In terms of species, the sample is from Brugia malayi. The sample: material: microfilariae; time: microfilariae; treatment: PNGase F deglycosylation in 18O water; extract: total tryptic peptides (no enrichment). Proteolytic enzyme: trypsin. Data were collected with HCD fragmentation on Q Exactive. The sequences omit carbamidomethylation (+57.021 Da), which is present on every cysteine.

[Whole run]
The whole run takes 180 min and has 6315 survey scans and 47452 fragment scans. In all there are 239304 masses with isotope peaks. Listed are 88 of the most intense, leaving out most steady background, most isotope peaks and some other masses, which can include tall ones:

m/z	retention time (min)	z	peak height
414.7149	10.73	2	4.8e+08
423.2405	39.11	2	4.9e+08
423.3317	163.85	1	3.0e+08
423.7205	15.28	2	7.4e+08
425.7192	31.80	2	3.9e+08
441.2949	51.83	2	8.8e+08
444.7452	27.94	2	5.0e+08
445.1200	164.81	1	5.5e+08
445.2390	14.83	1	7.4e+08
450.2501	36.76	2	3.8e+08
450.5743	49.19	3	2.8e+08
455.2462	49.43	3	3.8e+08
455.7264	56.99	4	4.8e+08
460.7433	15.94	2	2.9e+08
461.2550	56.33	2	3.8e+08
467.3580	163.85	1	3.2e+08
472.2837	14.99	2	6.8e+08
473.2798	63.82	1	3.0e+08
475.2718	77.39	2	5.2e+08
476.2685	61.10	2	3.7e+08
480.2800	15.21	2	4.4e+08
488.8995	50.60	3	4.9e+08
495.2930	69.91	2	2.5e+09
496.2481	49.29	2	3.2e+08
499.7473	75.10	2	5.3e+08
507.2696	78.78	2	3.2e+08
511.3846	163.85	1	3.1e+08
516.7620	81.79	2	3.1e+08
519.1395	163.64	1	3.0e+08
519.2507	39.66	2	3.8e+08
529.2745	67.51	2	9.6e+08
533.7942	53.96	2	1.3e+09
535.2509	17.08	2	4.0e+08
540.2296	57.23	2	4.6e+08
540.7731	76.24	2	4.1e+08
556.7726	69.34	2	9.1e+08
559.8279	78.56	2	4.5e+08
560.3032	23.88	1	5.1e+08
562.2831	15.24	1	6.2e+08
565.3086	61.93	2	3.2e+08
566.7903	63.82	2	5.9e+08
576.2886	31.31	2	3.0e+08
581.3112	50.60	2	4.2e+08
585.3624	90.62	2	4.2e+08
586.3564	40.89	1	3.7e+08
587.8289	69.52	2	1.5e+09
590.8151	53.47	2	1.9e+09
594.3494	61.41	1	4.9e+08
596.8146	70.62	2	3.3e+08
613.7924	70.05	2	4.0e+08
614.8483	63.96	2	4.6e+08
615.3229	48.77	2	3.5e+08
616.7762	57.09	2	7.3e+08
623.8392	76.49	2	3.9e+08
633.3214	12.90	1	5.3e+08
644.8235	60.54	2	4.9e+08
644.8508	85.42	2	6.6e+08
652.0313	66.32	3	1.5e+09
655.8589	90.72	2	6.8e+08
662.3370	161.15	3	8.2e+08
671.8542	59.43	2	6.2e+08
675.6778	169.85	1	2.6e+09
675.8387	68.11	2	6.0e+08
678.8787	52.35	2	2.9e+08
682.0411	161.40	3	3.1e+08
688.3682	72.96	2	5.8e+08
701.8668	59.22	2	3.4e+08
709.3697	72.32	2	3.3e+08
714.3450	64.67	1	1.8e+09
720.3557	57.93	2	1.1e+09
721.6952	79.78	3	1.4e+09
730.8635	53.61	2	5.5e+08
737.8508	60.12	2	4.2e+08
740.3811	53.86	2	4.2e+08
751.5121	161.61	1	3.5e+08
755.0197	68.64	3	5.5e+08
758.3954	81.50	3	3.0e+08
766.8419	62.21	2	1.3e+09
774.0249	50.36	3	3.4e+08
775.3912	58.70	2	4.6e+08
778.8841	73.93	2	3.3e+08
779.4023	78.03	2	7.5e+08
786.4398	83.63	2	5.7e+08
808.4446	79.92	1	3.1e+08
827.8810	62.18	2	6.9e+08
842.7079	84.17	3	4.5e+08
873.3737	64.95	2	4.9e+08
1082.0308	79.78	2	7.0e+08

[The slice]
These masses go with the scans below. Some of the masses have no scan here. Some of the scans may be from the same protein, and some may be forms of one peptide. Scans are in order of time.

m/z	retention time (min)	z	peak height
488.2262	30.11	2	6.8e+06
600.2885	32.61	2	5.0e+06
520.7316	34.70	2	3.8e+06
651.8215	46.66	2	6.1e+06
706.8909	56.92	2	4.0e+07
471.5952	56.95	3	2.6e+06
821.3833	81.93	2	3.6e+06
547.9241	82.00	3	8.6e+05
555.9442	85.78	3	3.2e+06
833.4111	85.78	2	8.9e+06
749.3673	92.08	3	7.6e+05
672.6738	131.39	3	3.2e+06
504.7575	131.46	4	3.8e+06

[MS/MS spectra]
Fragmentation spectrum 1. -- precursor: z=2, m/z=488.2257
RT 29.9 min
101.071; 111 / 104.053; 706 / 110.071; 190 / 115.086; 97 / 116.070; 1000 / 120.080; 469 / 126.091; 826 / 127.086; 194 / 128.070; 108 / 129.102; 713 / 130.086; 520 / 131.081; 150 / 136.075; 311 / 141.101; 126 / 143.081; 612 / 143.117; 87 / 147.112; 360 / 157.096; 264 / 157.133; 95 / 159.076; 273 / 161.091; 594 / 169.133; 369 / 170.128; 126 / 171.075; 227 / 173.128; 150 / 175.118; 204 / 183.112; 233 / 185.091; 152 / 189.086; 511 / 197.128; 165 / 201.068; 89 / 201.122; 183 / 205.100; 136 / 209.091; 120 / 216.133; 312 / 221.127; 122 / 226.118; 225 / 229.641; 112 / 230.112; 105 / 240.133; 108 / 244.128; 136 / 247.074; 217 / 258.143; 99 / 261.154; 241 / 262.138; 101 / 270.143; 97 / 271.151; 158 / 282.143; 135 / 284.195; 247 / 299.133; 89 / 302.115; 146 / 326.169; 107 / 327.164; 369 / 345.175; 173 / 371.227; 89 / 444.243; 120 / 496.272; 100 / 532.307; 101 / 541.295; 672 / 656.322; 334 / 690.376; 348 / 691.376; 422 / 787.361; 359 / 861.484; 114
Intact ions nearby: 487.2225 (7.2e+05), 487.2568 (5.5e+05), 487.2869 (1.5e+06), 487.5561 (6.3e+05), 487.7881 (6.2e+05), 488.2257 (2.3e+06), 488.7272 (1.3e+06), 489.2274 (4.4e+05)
Assignments: none
Best match: not identified

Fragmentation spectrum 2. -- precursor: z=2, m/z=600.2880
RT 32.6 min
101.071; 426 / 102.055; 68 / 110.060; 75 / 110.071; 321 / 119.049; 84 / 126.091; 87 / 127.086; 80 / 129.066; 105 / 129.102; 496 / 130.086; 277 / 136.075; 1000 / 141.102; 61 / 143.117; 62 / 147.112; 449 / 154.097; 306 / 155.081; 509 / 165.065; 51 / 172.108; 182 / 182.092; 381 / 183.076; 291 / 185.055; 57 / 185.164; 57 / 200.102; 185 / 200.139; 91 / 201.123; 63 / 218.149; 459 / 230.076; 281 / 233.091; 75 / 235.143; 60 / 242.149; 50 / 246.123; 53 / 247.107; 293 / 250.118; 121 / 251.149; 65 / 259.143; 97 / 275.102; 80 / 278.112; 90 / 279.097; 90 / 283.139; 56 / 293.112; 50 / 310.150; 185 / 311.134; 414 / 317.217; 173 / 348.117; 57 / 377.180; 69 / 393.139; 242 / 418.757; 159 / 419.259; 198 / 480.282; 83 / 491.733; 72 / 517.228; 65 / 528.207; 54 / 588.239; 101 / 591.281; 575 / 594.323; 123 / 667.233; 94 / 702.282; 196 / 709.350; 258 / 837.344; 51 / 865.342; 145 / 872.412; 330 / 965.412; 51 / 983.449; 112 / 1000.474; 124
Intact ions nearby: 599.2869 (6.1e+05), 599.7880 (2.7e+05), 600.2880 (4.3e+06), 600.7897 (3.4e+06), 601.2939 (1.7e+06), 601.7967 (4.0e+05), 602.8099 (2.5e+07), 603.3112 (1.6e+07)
Assignments:
- 101.071: a1
- 129.102: y1-H2O
- 130.086: y1-NH3
- 136.075: immonium Y
- 147.112: y1
- 172.108: a2
- 182.092: b2-H2O
- 183.076: b2-NH3
- 200.102: b2
- 200.139: y2-H2O
- 201.123: y2-NH3
- 218.149: y2
- 230.076: internal DN
- 250.118: internal NY-CO
- 278.112: internal NY
- 279.097: internal YD
- 310.150: b3-H2O
- 311.134: b3-NH3
- 317.217: y3
- 377.180: internal NYV
- 393.139: internal YDN
- 480.282: y4
- 491.733: y8-H2O^2
- 588.239: b5-H2O
- 591.281: parent-H2O^2
- 594.323: y5
- 702.282: b6-H2O
- 709.350: y6
- 865.342: b7-H2O
- 872.412: y7
- 983.449: y8-NH3
- 1000.474: y8
Best match: QAQYDNYVAK
Conf.: 99%
Protein: Bm3952, isoform b (Bm1_41005, A0A0H5SCA5)

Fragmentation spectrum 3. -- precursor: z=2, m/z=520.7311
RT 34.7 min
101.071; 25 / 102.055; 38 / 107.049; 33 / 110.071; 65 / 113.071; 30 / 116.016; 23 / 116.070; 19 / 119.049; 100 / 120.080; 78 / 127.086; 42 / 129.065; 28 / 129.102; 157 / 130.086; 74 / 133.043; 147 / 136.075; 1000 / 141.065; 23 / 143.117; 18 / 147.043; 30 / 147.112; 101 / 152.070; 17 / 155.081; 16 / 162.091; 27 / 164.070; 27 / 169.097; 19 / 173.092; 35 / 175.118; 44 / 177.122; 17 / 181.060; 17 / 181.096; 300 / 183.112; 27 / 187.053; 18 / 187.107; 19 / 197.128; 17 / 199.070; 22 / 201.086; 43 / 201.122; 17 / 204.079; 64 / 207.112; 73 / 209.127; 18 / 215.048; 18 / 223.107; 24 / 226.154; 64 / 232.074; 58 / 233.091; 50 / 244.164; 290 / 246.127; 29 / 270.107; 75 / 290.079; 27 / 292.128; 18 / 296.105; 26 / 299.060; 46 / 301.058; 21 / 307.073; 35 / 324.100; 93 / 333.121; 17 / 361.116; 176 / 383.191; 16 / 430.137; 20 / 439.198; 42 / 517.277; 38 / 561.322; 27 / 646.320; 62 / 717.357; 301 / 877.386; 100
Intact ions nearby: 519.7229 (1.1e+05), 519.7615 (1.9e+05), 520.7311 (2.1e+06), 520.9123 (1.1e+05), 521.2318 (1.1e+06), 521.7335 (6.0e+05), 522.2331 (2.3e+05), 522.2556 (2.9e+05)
Assignments:
- 102.055: immonium E
- 129.102: y1-H2O
- 130.086: y1-NH3
- 133.043: immonium C(cam)
- 136.075: immonium Y
- 147.112: y1
- 173.092: internal AE-CO
- 201.086: internal AE
- 204.079: internal CA-CO
- 226.154: y2-H2O
- 232.074: internal CA
- 244.164: y2
- 290.079: internal EC
- 296.105: a2
- 324.100: b2
- 361.116: internal CAE
- 439.198: y7^2
- 517.277: y4
- 646.320: y5
- 717.357: y6
- 877.386: y7
Best match: YCAECLPK
Conf.: 99%
Protein: NADH dehydrogenase [ubiquinone] iron-sulfur protein 3, mitochondrial (bma-nuo-2, A0A0J9Y918)

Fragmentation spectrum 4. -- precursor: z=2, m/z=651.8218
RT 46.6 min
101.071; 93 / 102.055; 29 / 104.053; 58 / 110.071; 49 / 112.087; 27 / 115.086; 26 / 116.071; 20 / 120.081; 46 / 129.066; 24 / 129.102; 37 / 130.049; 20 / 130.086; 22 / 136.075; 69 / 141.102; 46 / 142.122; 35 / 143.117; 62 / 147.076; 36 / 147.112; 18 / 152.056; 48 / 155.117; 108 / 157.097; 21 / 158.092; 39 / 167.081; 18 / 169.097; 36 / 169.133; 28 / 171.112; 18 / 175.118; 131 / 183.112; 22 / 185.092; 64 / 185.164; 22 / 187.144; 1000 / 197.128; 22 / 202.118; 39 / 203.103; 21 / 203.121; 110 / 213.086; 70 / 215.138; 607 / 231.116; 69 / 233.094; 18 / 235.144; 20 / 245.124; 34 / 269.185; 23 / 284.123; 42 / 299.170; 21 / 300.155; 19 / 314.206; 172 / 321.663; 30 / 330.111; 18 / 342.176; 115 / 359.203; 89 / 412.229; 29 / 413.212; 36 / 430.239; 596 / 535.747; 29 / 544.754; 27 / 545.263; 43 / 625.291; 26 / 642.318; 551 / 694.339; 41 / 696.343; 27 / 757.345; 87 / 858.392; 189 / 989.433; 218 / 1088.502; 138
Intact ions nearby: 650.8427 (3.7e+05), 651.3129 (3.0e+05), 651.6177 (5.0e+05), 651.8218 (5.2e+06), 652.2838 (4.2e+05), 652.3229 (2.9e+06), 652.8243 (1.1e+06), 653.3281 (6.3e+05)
Assignments:
- 104.053: immonium M
- 112.087: immonium R-NH3
- 141.102: internal AP-CO
- 157.097: internal PS-CO
- 158.092: y1-NH3
- 167.081: internal PS-H2O
- 169.097: internal AP
- 175.118: y1
- 185.092: internal PS
- 187.144: a2
- 197.128: b2-H2O
- 203.121: internal VM-CO
- 213.086: internal DP
- 215.138: b2
- 231.116: internal VM
- 233.094: internal MT
- 245.124: y2-NH3
- 284.123: internal PDA
- 314.206: b3
- 321.663: y6^2
- 342.176: y3-NH3
- 359.203: y3
- 412.229: y4-H2O
- 413.212: y4-NH3
- 430.239: y4
- 535.747: y10-H2O^2
- 544.754: y10^2
- 545.263: y5
- 625.291: y6-NH3
- 642.318: y6
- 757.345: y7
- 858.392: y8
- 989.433: y9
- 1088.502: y10
Best match: TLVMTDPDAPSR
Conf.: 99%
Protein: Bm3952, isoform b (Bm1_41005, A0A0H5SCA5)

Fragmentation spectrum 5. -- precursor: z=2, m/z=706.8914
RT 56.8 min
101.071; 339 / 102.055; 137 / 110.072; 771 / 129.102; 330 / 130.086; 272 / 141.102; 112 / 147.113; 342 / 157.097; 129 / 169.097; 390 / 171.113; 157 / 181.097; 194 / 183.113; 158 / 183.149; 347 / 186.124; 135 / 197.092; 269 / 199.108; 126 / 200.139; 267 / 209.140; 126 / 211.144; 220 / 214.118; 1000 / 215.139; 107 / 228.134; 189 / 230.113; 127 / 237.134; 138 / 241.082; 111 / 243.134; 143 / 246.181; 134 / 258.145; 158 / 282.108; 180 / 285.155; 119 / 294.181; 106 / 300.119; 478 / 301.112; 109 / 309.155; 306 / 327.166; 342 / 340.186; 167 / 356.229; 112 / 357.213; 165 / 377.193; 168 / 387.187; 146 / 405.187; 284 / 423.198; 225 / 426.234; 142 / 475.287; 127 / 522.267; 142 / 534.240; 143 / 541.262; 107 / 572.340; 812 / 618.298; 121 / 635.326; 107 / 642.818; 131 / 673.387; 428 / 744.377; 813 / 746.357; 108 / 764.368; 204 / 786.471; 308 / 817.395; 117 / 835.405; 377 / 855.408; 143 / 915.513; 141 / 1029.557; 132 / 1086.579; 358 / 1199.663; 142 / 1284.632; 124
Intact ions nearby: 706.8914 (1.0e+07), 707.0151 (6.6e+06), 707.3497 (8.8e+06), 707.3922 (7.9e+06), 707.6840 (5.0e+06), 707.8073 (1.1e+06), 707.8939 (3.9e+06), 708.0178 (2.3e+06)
Assignments:
- 101.071: immonium Q
- 102.055: immonium E
- 129.102: y1-H2O
- 130.086: y1-NH3
- 147.113: y1
- 186.124: a2
- 197.092: b2-NH3
- 214.118: b2
- 246.181: y2
- 285.155: internal NLG
- 301.112: internal GNE
- 309.155: internal PTQ-H2O
- 327.166: internal PTQ
- 356.229: y3-H2O
- 357.213: y3-NH3
- 426.234: internal PTQV
- 475.287: y4
- 572.340: y5
- 673.387: y6
- 786.471: y7
- 915.513: y8
- 1029.557: y9
- 1086.579: y10
- 1199.663: y11
Best match: VNLGNELTPTQVK
Conf.: 99%
Protein: Bm3952, isoform b (Bm1_41005, A0A0H5SCA5)
Another precursor seems to contribute: EGVHVNQAPSDLQPLEEEK [z=3] - b4 423.198, b5 522.267, y4 534.240, y6 744.377, b7 764.368, b8 835.405, y11 1284.632

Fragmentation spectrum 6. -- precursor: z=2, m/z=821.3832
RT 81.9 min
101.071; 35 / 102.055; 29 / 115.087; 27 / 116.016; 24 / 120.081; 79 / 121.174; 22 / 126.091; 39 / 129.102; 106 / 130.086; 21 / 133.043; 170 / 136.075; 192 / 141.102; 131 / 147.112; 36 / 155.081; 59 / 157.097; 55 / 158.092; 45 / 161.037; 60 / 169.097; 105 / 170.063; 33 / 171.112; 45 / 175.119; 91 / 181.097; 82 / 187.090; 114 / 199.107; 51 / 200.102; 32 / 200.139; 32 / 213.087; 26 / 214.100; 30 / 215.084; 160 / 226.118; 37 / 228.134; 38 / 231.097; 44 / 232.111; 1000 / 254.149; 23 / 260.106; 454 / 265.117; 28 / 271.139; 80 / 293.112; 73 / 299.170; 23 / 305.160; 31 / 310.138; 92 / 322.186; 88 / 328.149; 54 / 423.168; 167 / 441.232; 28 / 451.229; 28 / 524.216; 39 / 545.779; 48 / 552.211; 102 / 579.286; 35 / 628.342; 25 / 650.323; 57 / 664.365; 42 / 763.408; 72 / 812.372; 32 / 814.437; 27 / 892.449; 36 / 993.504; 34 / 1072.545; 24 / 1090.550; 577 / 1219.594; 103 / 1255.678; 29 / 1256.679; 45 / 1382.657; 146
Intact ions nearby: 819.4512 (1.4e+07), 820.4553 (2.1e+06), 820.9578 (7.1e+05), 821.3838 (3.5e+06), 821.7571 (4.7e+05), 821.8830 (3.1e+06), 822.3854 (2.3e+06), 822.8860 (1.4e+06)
Assignments:
- 101.071: immonium Q
- 102.055: immonium E
- 120.081: immonium F
- 133.043: a1
- 136.075: immonium Y
- 158.092: y1-NH3
- 171.112: internal PT-CO
- 175.119: y1
- 181.097: internal PT-H2O
- 199.107: internal PT
- 200.102: internal AQ
- 213.087: internal TE-H2O
- 231.097: internal TE
- 232.111: a2
- 260.106: b2
- 265.117: internal YE-CO
- 293.112: internal YE
- 305.160: y2-NH3
- 310.138: internal EPT-H2O
- 322.186: y2
- 328.149: internal EPT
- 423.168: b3
- 441.232: internal PTEL
- 451.229: y3
- 524.216: a4
- 545.779: y9^2
- 552.211: b4
- 579.286: y4
- 650.323: y5
- 763.408: y6
- 812.372: parent-H2O^2
- 892.449: y7
- 993.504: y8
- 1072.545: y9-H2O
- 1090.550: y9
- 1219.594: y10
- 1382.657: y11
Best match: CVYEPTELAQEFR
Conf.: 99%
Protein: NADH dehydrogenase [ubiquinone] iron-sulfur protein 3, mitochondrial (bma-nuo-2, A0A0J9Y918)

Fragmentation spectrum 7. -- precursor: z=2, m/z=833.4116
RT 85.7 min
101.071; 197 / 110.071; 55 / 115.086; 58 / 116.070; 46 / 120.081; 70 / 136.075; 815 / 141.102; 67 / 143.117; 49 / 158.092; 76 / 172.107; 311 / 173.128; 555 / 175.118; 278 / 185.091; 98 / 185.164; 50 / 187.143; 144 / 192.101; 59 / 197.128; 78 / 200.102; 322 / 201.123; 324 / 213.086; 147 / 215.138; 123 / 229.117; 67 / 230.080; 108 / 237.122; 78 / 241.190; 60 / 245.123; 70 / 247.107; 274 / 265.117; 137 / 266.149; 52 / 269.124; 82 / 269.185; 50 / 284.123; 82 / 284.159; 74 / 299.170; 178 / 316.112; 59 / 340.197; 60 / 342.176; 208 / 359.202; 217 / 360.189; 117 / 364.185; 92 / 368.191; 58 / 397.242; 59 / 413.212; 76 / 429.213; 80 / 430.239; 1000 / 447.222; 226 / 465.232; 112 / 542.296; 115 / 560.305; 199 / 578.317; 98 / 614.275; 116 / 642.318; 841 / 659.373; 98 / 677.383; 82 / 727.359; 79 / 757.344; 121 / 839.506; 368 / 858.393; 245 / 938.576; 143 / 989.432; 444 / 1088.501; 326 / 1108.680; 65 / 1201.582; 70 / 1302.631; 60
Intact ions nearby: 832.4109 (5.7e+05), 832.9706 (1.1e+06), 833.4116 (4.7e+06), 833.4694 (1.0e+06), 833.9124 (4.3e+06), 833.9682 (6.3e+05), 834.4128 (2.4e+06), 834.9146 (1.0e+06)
Compared with scan 4, the neutral mass is about 363.18 Da heavier. Shared peaks include that scan's y1, y3, y4, y6, y7, y8, y9 and y10. Shifted by that mass: scan 4's b2 to 578.317 (b5 here), b3 to 677.383 (b6 here).
Assignments:
- 136.075: immonium Y
- 158.092: y1-NH3
- 173.128: a2
- 175.118: y1
- 185.091: internal PS
- 187.143: internal TL-CO
- 197.128: internal TL-H2O
- 201.123: b2
- 213.086: internal DP
- 215.138: internal TL
- 237.122: internal YT-CO
- 245.123: y2-NH3
- 247.107: internal YT-H2O
- 265.117: internal YT
- 284.123: internal PDA
- 342.176: y3-NH3
- 359.202: y3
- 364.185: b3
- 413.212: y4-NH3
- 430.239: y4
- 447.222: b4-H2O
- 465.232: b4
- 560.305: b5-H2O
- 578.317: b5
- 642.318: y6
- 659.373: b6-H2O
- 677.383: b6
- 757.344: y7
- 858.393: y8
- 989.432: y9
- 1088.501: y10
- 1201.582: y11
- 1302.631: y12
Best match: SLYTLVMTDPDAPSR
Conf.: 99%
Protein: Bm3952, isoform b (Bm1_41005, A0A0H5SCA5)

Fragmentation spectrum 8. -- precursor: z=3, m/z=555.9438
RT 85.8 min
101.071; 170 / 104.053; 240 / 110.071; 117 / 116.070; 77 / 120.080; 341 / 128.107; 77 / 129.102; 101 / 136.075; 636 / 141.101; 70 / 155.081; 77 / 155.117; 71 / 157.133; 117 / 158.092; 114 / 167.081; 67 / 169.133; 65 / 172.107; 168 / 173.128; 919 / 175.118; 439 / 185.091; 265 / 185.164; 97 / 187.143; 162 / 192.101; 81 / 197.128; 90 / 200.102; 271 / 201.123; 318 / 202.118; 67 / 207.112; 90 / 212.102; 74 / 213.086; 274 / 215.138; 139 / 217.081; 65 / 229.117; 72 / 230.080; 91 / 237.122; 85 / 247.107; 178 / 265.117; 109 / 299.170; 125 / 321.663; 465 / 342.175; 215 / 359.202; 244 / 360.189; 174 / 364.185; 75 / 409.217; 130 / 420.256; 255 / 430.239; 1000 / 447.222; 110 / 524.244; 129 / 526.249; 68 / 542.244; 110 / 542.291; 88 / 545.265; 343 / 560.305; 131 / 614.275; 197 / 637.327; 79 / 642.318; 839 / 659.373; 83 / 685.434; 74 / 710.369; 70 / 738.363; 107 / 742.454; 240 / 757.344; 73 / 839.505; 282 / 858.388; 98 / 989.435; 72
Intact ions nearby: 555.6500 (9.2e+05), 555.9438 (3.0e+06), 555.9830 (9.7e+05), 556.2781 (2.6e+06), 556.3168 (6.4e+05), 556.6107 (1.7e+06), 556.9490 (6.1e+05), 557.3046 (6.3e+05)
The same neutral mass as scan 7, at another charge and at about the same time. Recurring here: that scan's b3, y1, y3, y4, y6, y7, y8 and y9.
Assignments:
- 104.053: immonium M
- 136.075: immonium Y
- 158.092: y1-NH3
- 167.081: internal PS-H2O
- 173.128: a2
- 175.118: y1
- 185.091: internal PS
- 187.143: internal TL-CO
- 197.128: internal TL-H2O
- 201.123: b2
- 207.112: y4-NH3^2
- 213.086: internal DP
- 215.138: internal TL
- 217.081: internal TD
- 237.122: internal YT-CO
- 247.107: internal YT-H2O
- 265.117: internal YT
- 321.663: y6^2
- 342.175: y3-NH3
- 359.202: y3
- 364.185: b3
- 430.239: y4
- 447.222: b4-H2O
- 545.265: y5
- 560.305: b5-H2O
- 642.318: y6
- 659.373: b6-H2O
- 757.344: y7
- 858.388: y8
- 989.435: y9
Best match: SLYTLVMTDPDAPSR
Conf.: 99%
Protein: Bm3952, isoform b (Bm1_41005, A0A0H5SCA5)

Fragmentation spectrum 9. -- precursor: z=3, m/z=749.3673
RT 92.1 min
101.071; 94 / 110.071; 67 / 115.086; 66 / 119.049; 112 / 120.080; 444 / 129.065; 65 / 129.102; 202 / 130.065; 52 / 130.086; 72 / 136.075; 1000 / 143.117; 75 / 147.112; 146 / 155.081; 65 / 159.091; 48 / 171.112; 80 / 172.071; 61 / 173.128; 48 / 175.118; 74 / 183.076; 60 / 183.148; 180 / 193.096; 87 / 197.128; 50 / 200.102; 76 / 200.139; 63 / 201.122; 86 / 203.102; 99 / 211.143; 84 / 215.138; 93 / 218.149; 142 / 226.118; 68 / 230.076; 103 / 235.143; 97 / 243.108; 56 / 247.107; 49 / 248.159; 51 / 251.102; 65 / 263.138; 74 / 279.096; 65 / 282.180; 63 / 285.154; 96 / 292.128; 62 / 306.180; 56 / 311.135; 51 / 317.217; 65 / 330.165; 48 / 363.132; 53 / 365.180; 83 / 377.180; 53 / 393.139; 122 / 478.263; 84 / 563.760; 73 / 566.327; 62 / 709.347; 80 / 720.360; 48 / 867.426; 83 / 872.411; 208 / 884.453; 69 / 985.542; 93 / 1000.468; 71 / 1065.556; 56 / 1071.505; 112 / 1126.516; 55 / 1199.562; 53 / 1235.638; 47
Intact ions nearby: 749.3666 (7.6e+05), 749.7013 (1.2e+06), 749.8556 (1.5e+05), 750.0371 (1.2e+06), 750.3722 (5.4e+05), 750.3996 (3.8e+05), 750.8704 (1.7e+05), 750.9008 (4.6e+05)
Against scan 2, this peptide measures about 1046.52 Da heavier. The peaks in common include scan 2's y1, y2, y3, y6, y7 and y8.
Assignments:
- 101.071: immonium Q
- 120.080: immonium F
- 129.065: internal AG
- 129.102: y1-H2O
- 130.086: y1-NH3
- 136.075: immonium Y
- 143.117: a2
- 147.112: y1
- 171.112: b2
- 172.071: internal GN
- 183.148: internal PI-CO
- 200.102: internal QA
- 200.139: y2-H2O
- 201.122: y2-NH3
- 211.143: internal PI
- 218.149: y2
- 230.076: internal DN
- 235.143: internal YV-CO
- 243.108: internal AGN
- 251.102: internal YD-CO
- 263.138: internal YV
- 279.096: internal YD
- 282.180: internal PIA
- 285.154: b3
- 292.128: internal YQ
- 311.135: internal FY
- 317.217: y3
- 365.180: b4-NH3
- 377.180: internal NYV
- 393.139: internal YDN
- 478.263: b5-NH3
- 566.327: b6
- 709.347: y6
- 720.360: b8-NH3
- 867.426: b9-NH3
- 872.411: y7
- 884.453: b9
- 1000.468: y8
- 1071.505: y9
- 1199.562: y10
Best match: LGNPIAGNFYQAQYDNYVAK
Conf.: 99%
Protein: Bm3952, isoform b (Bm1_41005, A0A0H5SCA5)

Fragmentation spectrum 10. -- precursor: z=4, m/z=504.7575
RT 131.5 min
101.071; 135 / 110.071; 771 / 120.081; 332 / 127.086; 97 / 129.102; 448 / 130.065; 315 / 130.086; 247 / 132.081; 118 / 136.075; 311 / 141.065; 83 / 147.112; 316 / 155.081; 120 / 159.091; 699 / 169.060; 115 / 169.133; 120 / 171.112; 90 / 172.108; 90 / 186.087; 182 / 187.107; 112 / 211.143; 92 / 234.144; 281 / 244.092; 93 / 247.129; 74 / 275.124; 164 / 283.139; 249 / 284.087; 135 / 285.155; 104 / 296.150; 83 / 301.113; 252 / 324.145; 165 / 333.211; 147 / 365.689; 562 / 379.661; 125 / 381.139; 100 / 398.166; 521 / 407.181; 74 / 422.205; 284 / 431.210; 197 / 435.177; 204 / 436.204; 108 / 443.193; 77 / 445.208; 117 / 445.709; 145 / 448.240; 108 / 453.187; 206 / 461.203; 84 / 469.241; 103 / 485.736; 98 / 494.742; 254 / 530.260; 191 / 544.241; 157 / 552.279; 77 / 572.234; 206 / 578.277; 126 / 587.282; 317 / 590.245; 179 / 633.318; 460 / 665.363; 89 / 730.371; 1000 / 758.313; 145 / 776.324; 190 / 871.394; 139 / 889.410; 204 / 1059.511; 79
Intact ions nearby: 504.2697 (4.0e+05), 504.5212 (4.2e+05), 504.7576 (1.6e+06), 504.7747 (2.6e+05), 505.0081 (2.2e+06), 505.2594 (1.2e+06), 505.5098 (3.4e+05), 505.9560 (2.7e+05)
Assignments:
- 101.071: immonium Q
- 110.071: immonium H
- 127.086: internal PG-CO
- 129.102: y1-H2O
- 130.086: y1-NH3
- 147.112: y1
- 155.081: internal PG
- 159.091: immonium W
- 171.112: internal VA
- 186.087: internal AN
- 187.107: internal VS
- 211.143: internal IP
- 234.144: y2
- 244.092: internal QD
- 247.129: internal HH-CO
- 275.124: internal HH
- 283.139: internal PGQ
- 285.155: internal VAN
- 296.150: internal WH-CO
- 301.113: internal GQD
- 324.145: internal WH
- 333.211: y3
- 365.689: y7^2
- 379.661: b5-H2O^2
- 398.166: internal PGQD
- 431.210: y4-NH3
- 435.177: b3-H2O
- 436.204: b6-H2O^2
- 445.208: b6^2
- 448.240: y4
- 453.187: b3
- 461.203: internal WHH
- 485.736: b7-H2O^2
- 494.742: b7^2
- 530.260: b8^2
- 572.234: b4-H2O
- 578.277: b9-H2O^2
- 587.282: b9^2
- 590.245: b4
- 633.318: y6
- 730.371: y7
- 758.313: b5-H2O
- 776.324: b5
- 871.394: b6-H2O
- 889.410: b6
- 1059.511: b8
Best match: EWHHWLVANIPGQDVSK
Conf.: 99%
Protein: Bm3952, isoform b (Bm1_41005, A0A0H5SCA5)

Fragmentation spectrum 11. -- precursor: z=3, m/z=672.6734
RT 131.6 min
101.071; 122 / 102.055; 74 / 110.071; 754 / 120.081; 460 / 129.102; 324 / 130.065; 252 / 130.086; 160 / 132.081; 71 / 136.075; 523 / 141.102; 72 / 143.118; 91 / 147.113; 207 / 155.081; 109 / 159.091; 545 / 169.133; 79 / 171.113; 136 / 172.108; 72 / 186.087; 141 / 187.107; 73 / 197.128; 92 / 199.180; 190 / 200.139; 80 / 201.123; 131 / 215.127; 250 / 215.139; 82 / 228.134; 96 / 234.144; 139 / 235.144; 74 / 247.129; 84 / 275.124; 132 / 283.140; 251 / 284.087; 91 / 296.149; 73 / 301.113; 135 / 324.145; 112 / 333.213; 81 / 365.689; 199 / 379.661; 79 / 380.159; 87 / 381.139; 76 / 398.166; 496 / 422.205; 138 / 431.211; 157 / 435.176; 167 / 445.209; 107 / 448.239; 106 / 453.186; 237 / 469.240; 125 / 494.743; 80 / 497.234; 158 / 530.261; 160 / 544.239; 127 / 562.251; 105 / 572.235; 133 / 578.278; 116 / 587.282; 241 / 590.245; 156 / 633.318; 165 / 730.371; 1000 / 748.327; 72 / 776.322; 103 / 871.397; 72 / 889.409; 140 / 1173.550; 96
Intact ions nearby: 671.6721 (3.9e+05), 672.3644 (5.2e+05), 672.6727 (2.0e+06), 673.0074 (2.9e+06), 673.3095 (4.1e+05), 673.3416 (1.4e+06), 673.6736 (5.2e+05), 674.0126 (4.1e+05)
The same neutral mass as scan 10, at another charge and at about the same time. Recurring here: scan 10's b9^2, y1, y2, y3, y4, y6, y7 and y7^2.
Assignments:
- 101.071: immonium Q
- 102.055: a1
- 110.071: immonium H
- 129.102: y1-H2O
- 130.086: y1-NH3
- 143.118: internal VA-CO
- 147.113: y1
- 155.081: internal PG
- 159.091: immonium W
- 171.113: internal VA
- 186.087: internal AN
- 187.107: internal VS
- 200.139: internal NI-CO
- 228.134: internal NI
- 234.144: y2
- 247.129: internal HH-CO
- 275.124: internal HH
- 283.140: internal PGQ
- 296.149: internal WH-CO
- 301.113: internal GQD
- 324.145: internal WH
- 333.213: y3
- 365.689: y7^2
- 379.661: b5-H2O^2
- 398.166: internal PGQD
- 431.211: y4-NH3
- 435.176: b3-H2O
- 445.209: b6^2
- 448.239: y4
- 453.186: b3
- 494.743: b7^2
- 497.234: internal PGQDV
- 530.261: b8^2
- 562.251: a4
- 572.235: b4-H2O
- 578.278: b9-H2O^2
- 587.282: b9^2
- 590.245: b4
- 633.318: y6
- 730.371: y7
- 748.327: a5
- 776.322: b5
- 871.397: b6-H2O
- 889.409: b6
- 1173.550: b9
Best match: EWHHWLVANIPGQDVSK
Conf.: 99%
Protein: Bm3952, isoform b (Bm1_41005, A0A0H5SCA5)

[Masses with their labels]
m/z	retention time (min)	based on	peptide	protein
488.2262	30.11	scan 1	unknown	-
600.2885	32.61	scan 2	QAQYDNYVAK	Bm3952, isoform b (A0A0H5SCA5)
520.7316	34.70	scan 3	YCAECLPK	bma-nuo-2
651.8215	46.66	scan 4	TLVMTDPDAPSR	Bm3952, isoform b (A0A0H5SCA5)
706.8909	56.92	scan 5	VNLGNELTPTQVK	Bm3952, isoform b (A0A0H5SCA5)
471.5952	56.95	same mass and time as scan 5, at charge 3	VNLGNELTPTQVK	Bm3952, isoform b (A0A0H5SCA5)
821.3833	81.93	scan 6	CVYEPTELAQEFR	bma-nuo-2
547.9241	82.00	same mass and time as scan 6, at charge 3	CVYEPTELAQEFR	bma-nuo-2
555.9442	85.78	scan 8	SLYTLVMTDPDAPSR	Bm3952, isoform b (A0A0H5SCA5)
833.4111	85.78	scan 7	SLYTLVMTDPDAPSR	Bm3952, isoform b (A0A0H5SCA5)
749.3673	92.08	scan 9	LGNPIAGNFYQAQYDNYVAK	Bm3952, isoform b (A0A0H5SCA5)
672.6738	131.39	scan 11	EWHHWLVANIPGQDVSK	Bm3952, isoform b (A0A0H5SCA5)
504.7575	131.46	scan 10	EWHHWLVANIPGQDVSK	Bm3952, isoform b (A0A0H5SCA5)

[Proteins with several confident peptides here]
- Scans 2, 4, 5, 7, 8, 9, 10 and 11: 6 peptides of Bm3952, isoform b (Bm1_41005, A0A0H5SCA5). These scans cover residues 80-92, 105-119, 126-142 and 204-223 of its 230 residues.
- Scans 3 and 6: 2 peptides of NADH dehydrogenase [ubiquinone] iron-sulfur protein 3, mitochondrial (bma-nuo-2, A0A0J9Y918). These scans cover residues 62-69 and 217-229 of its 269 residues.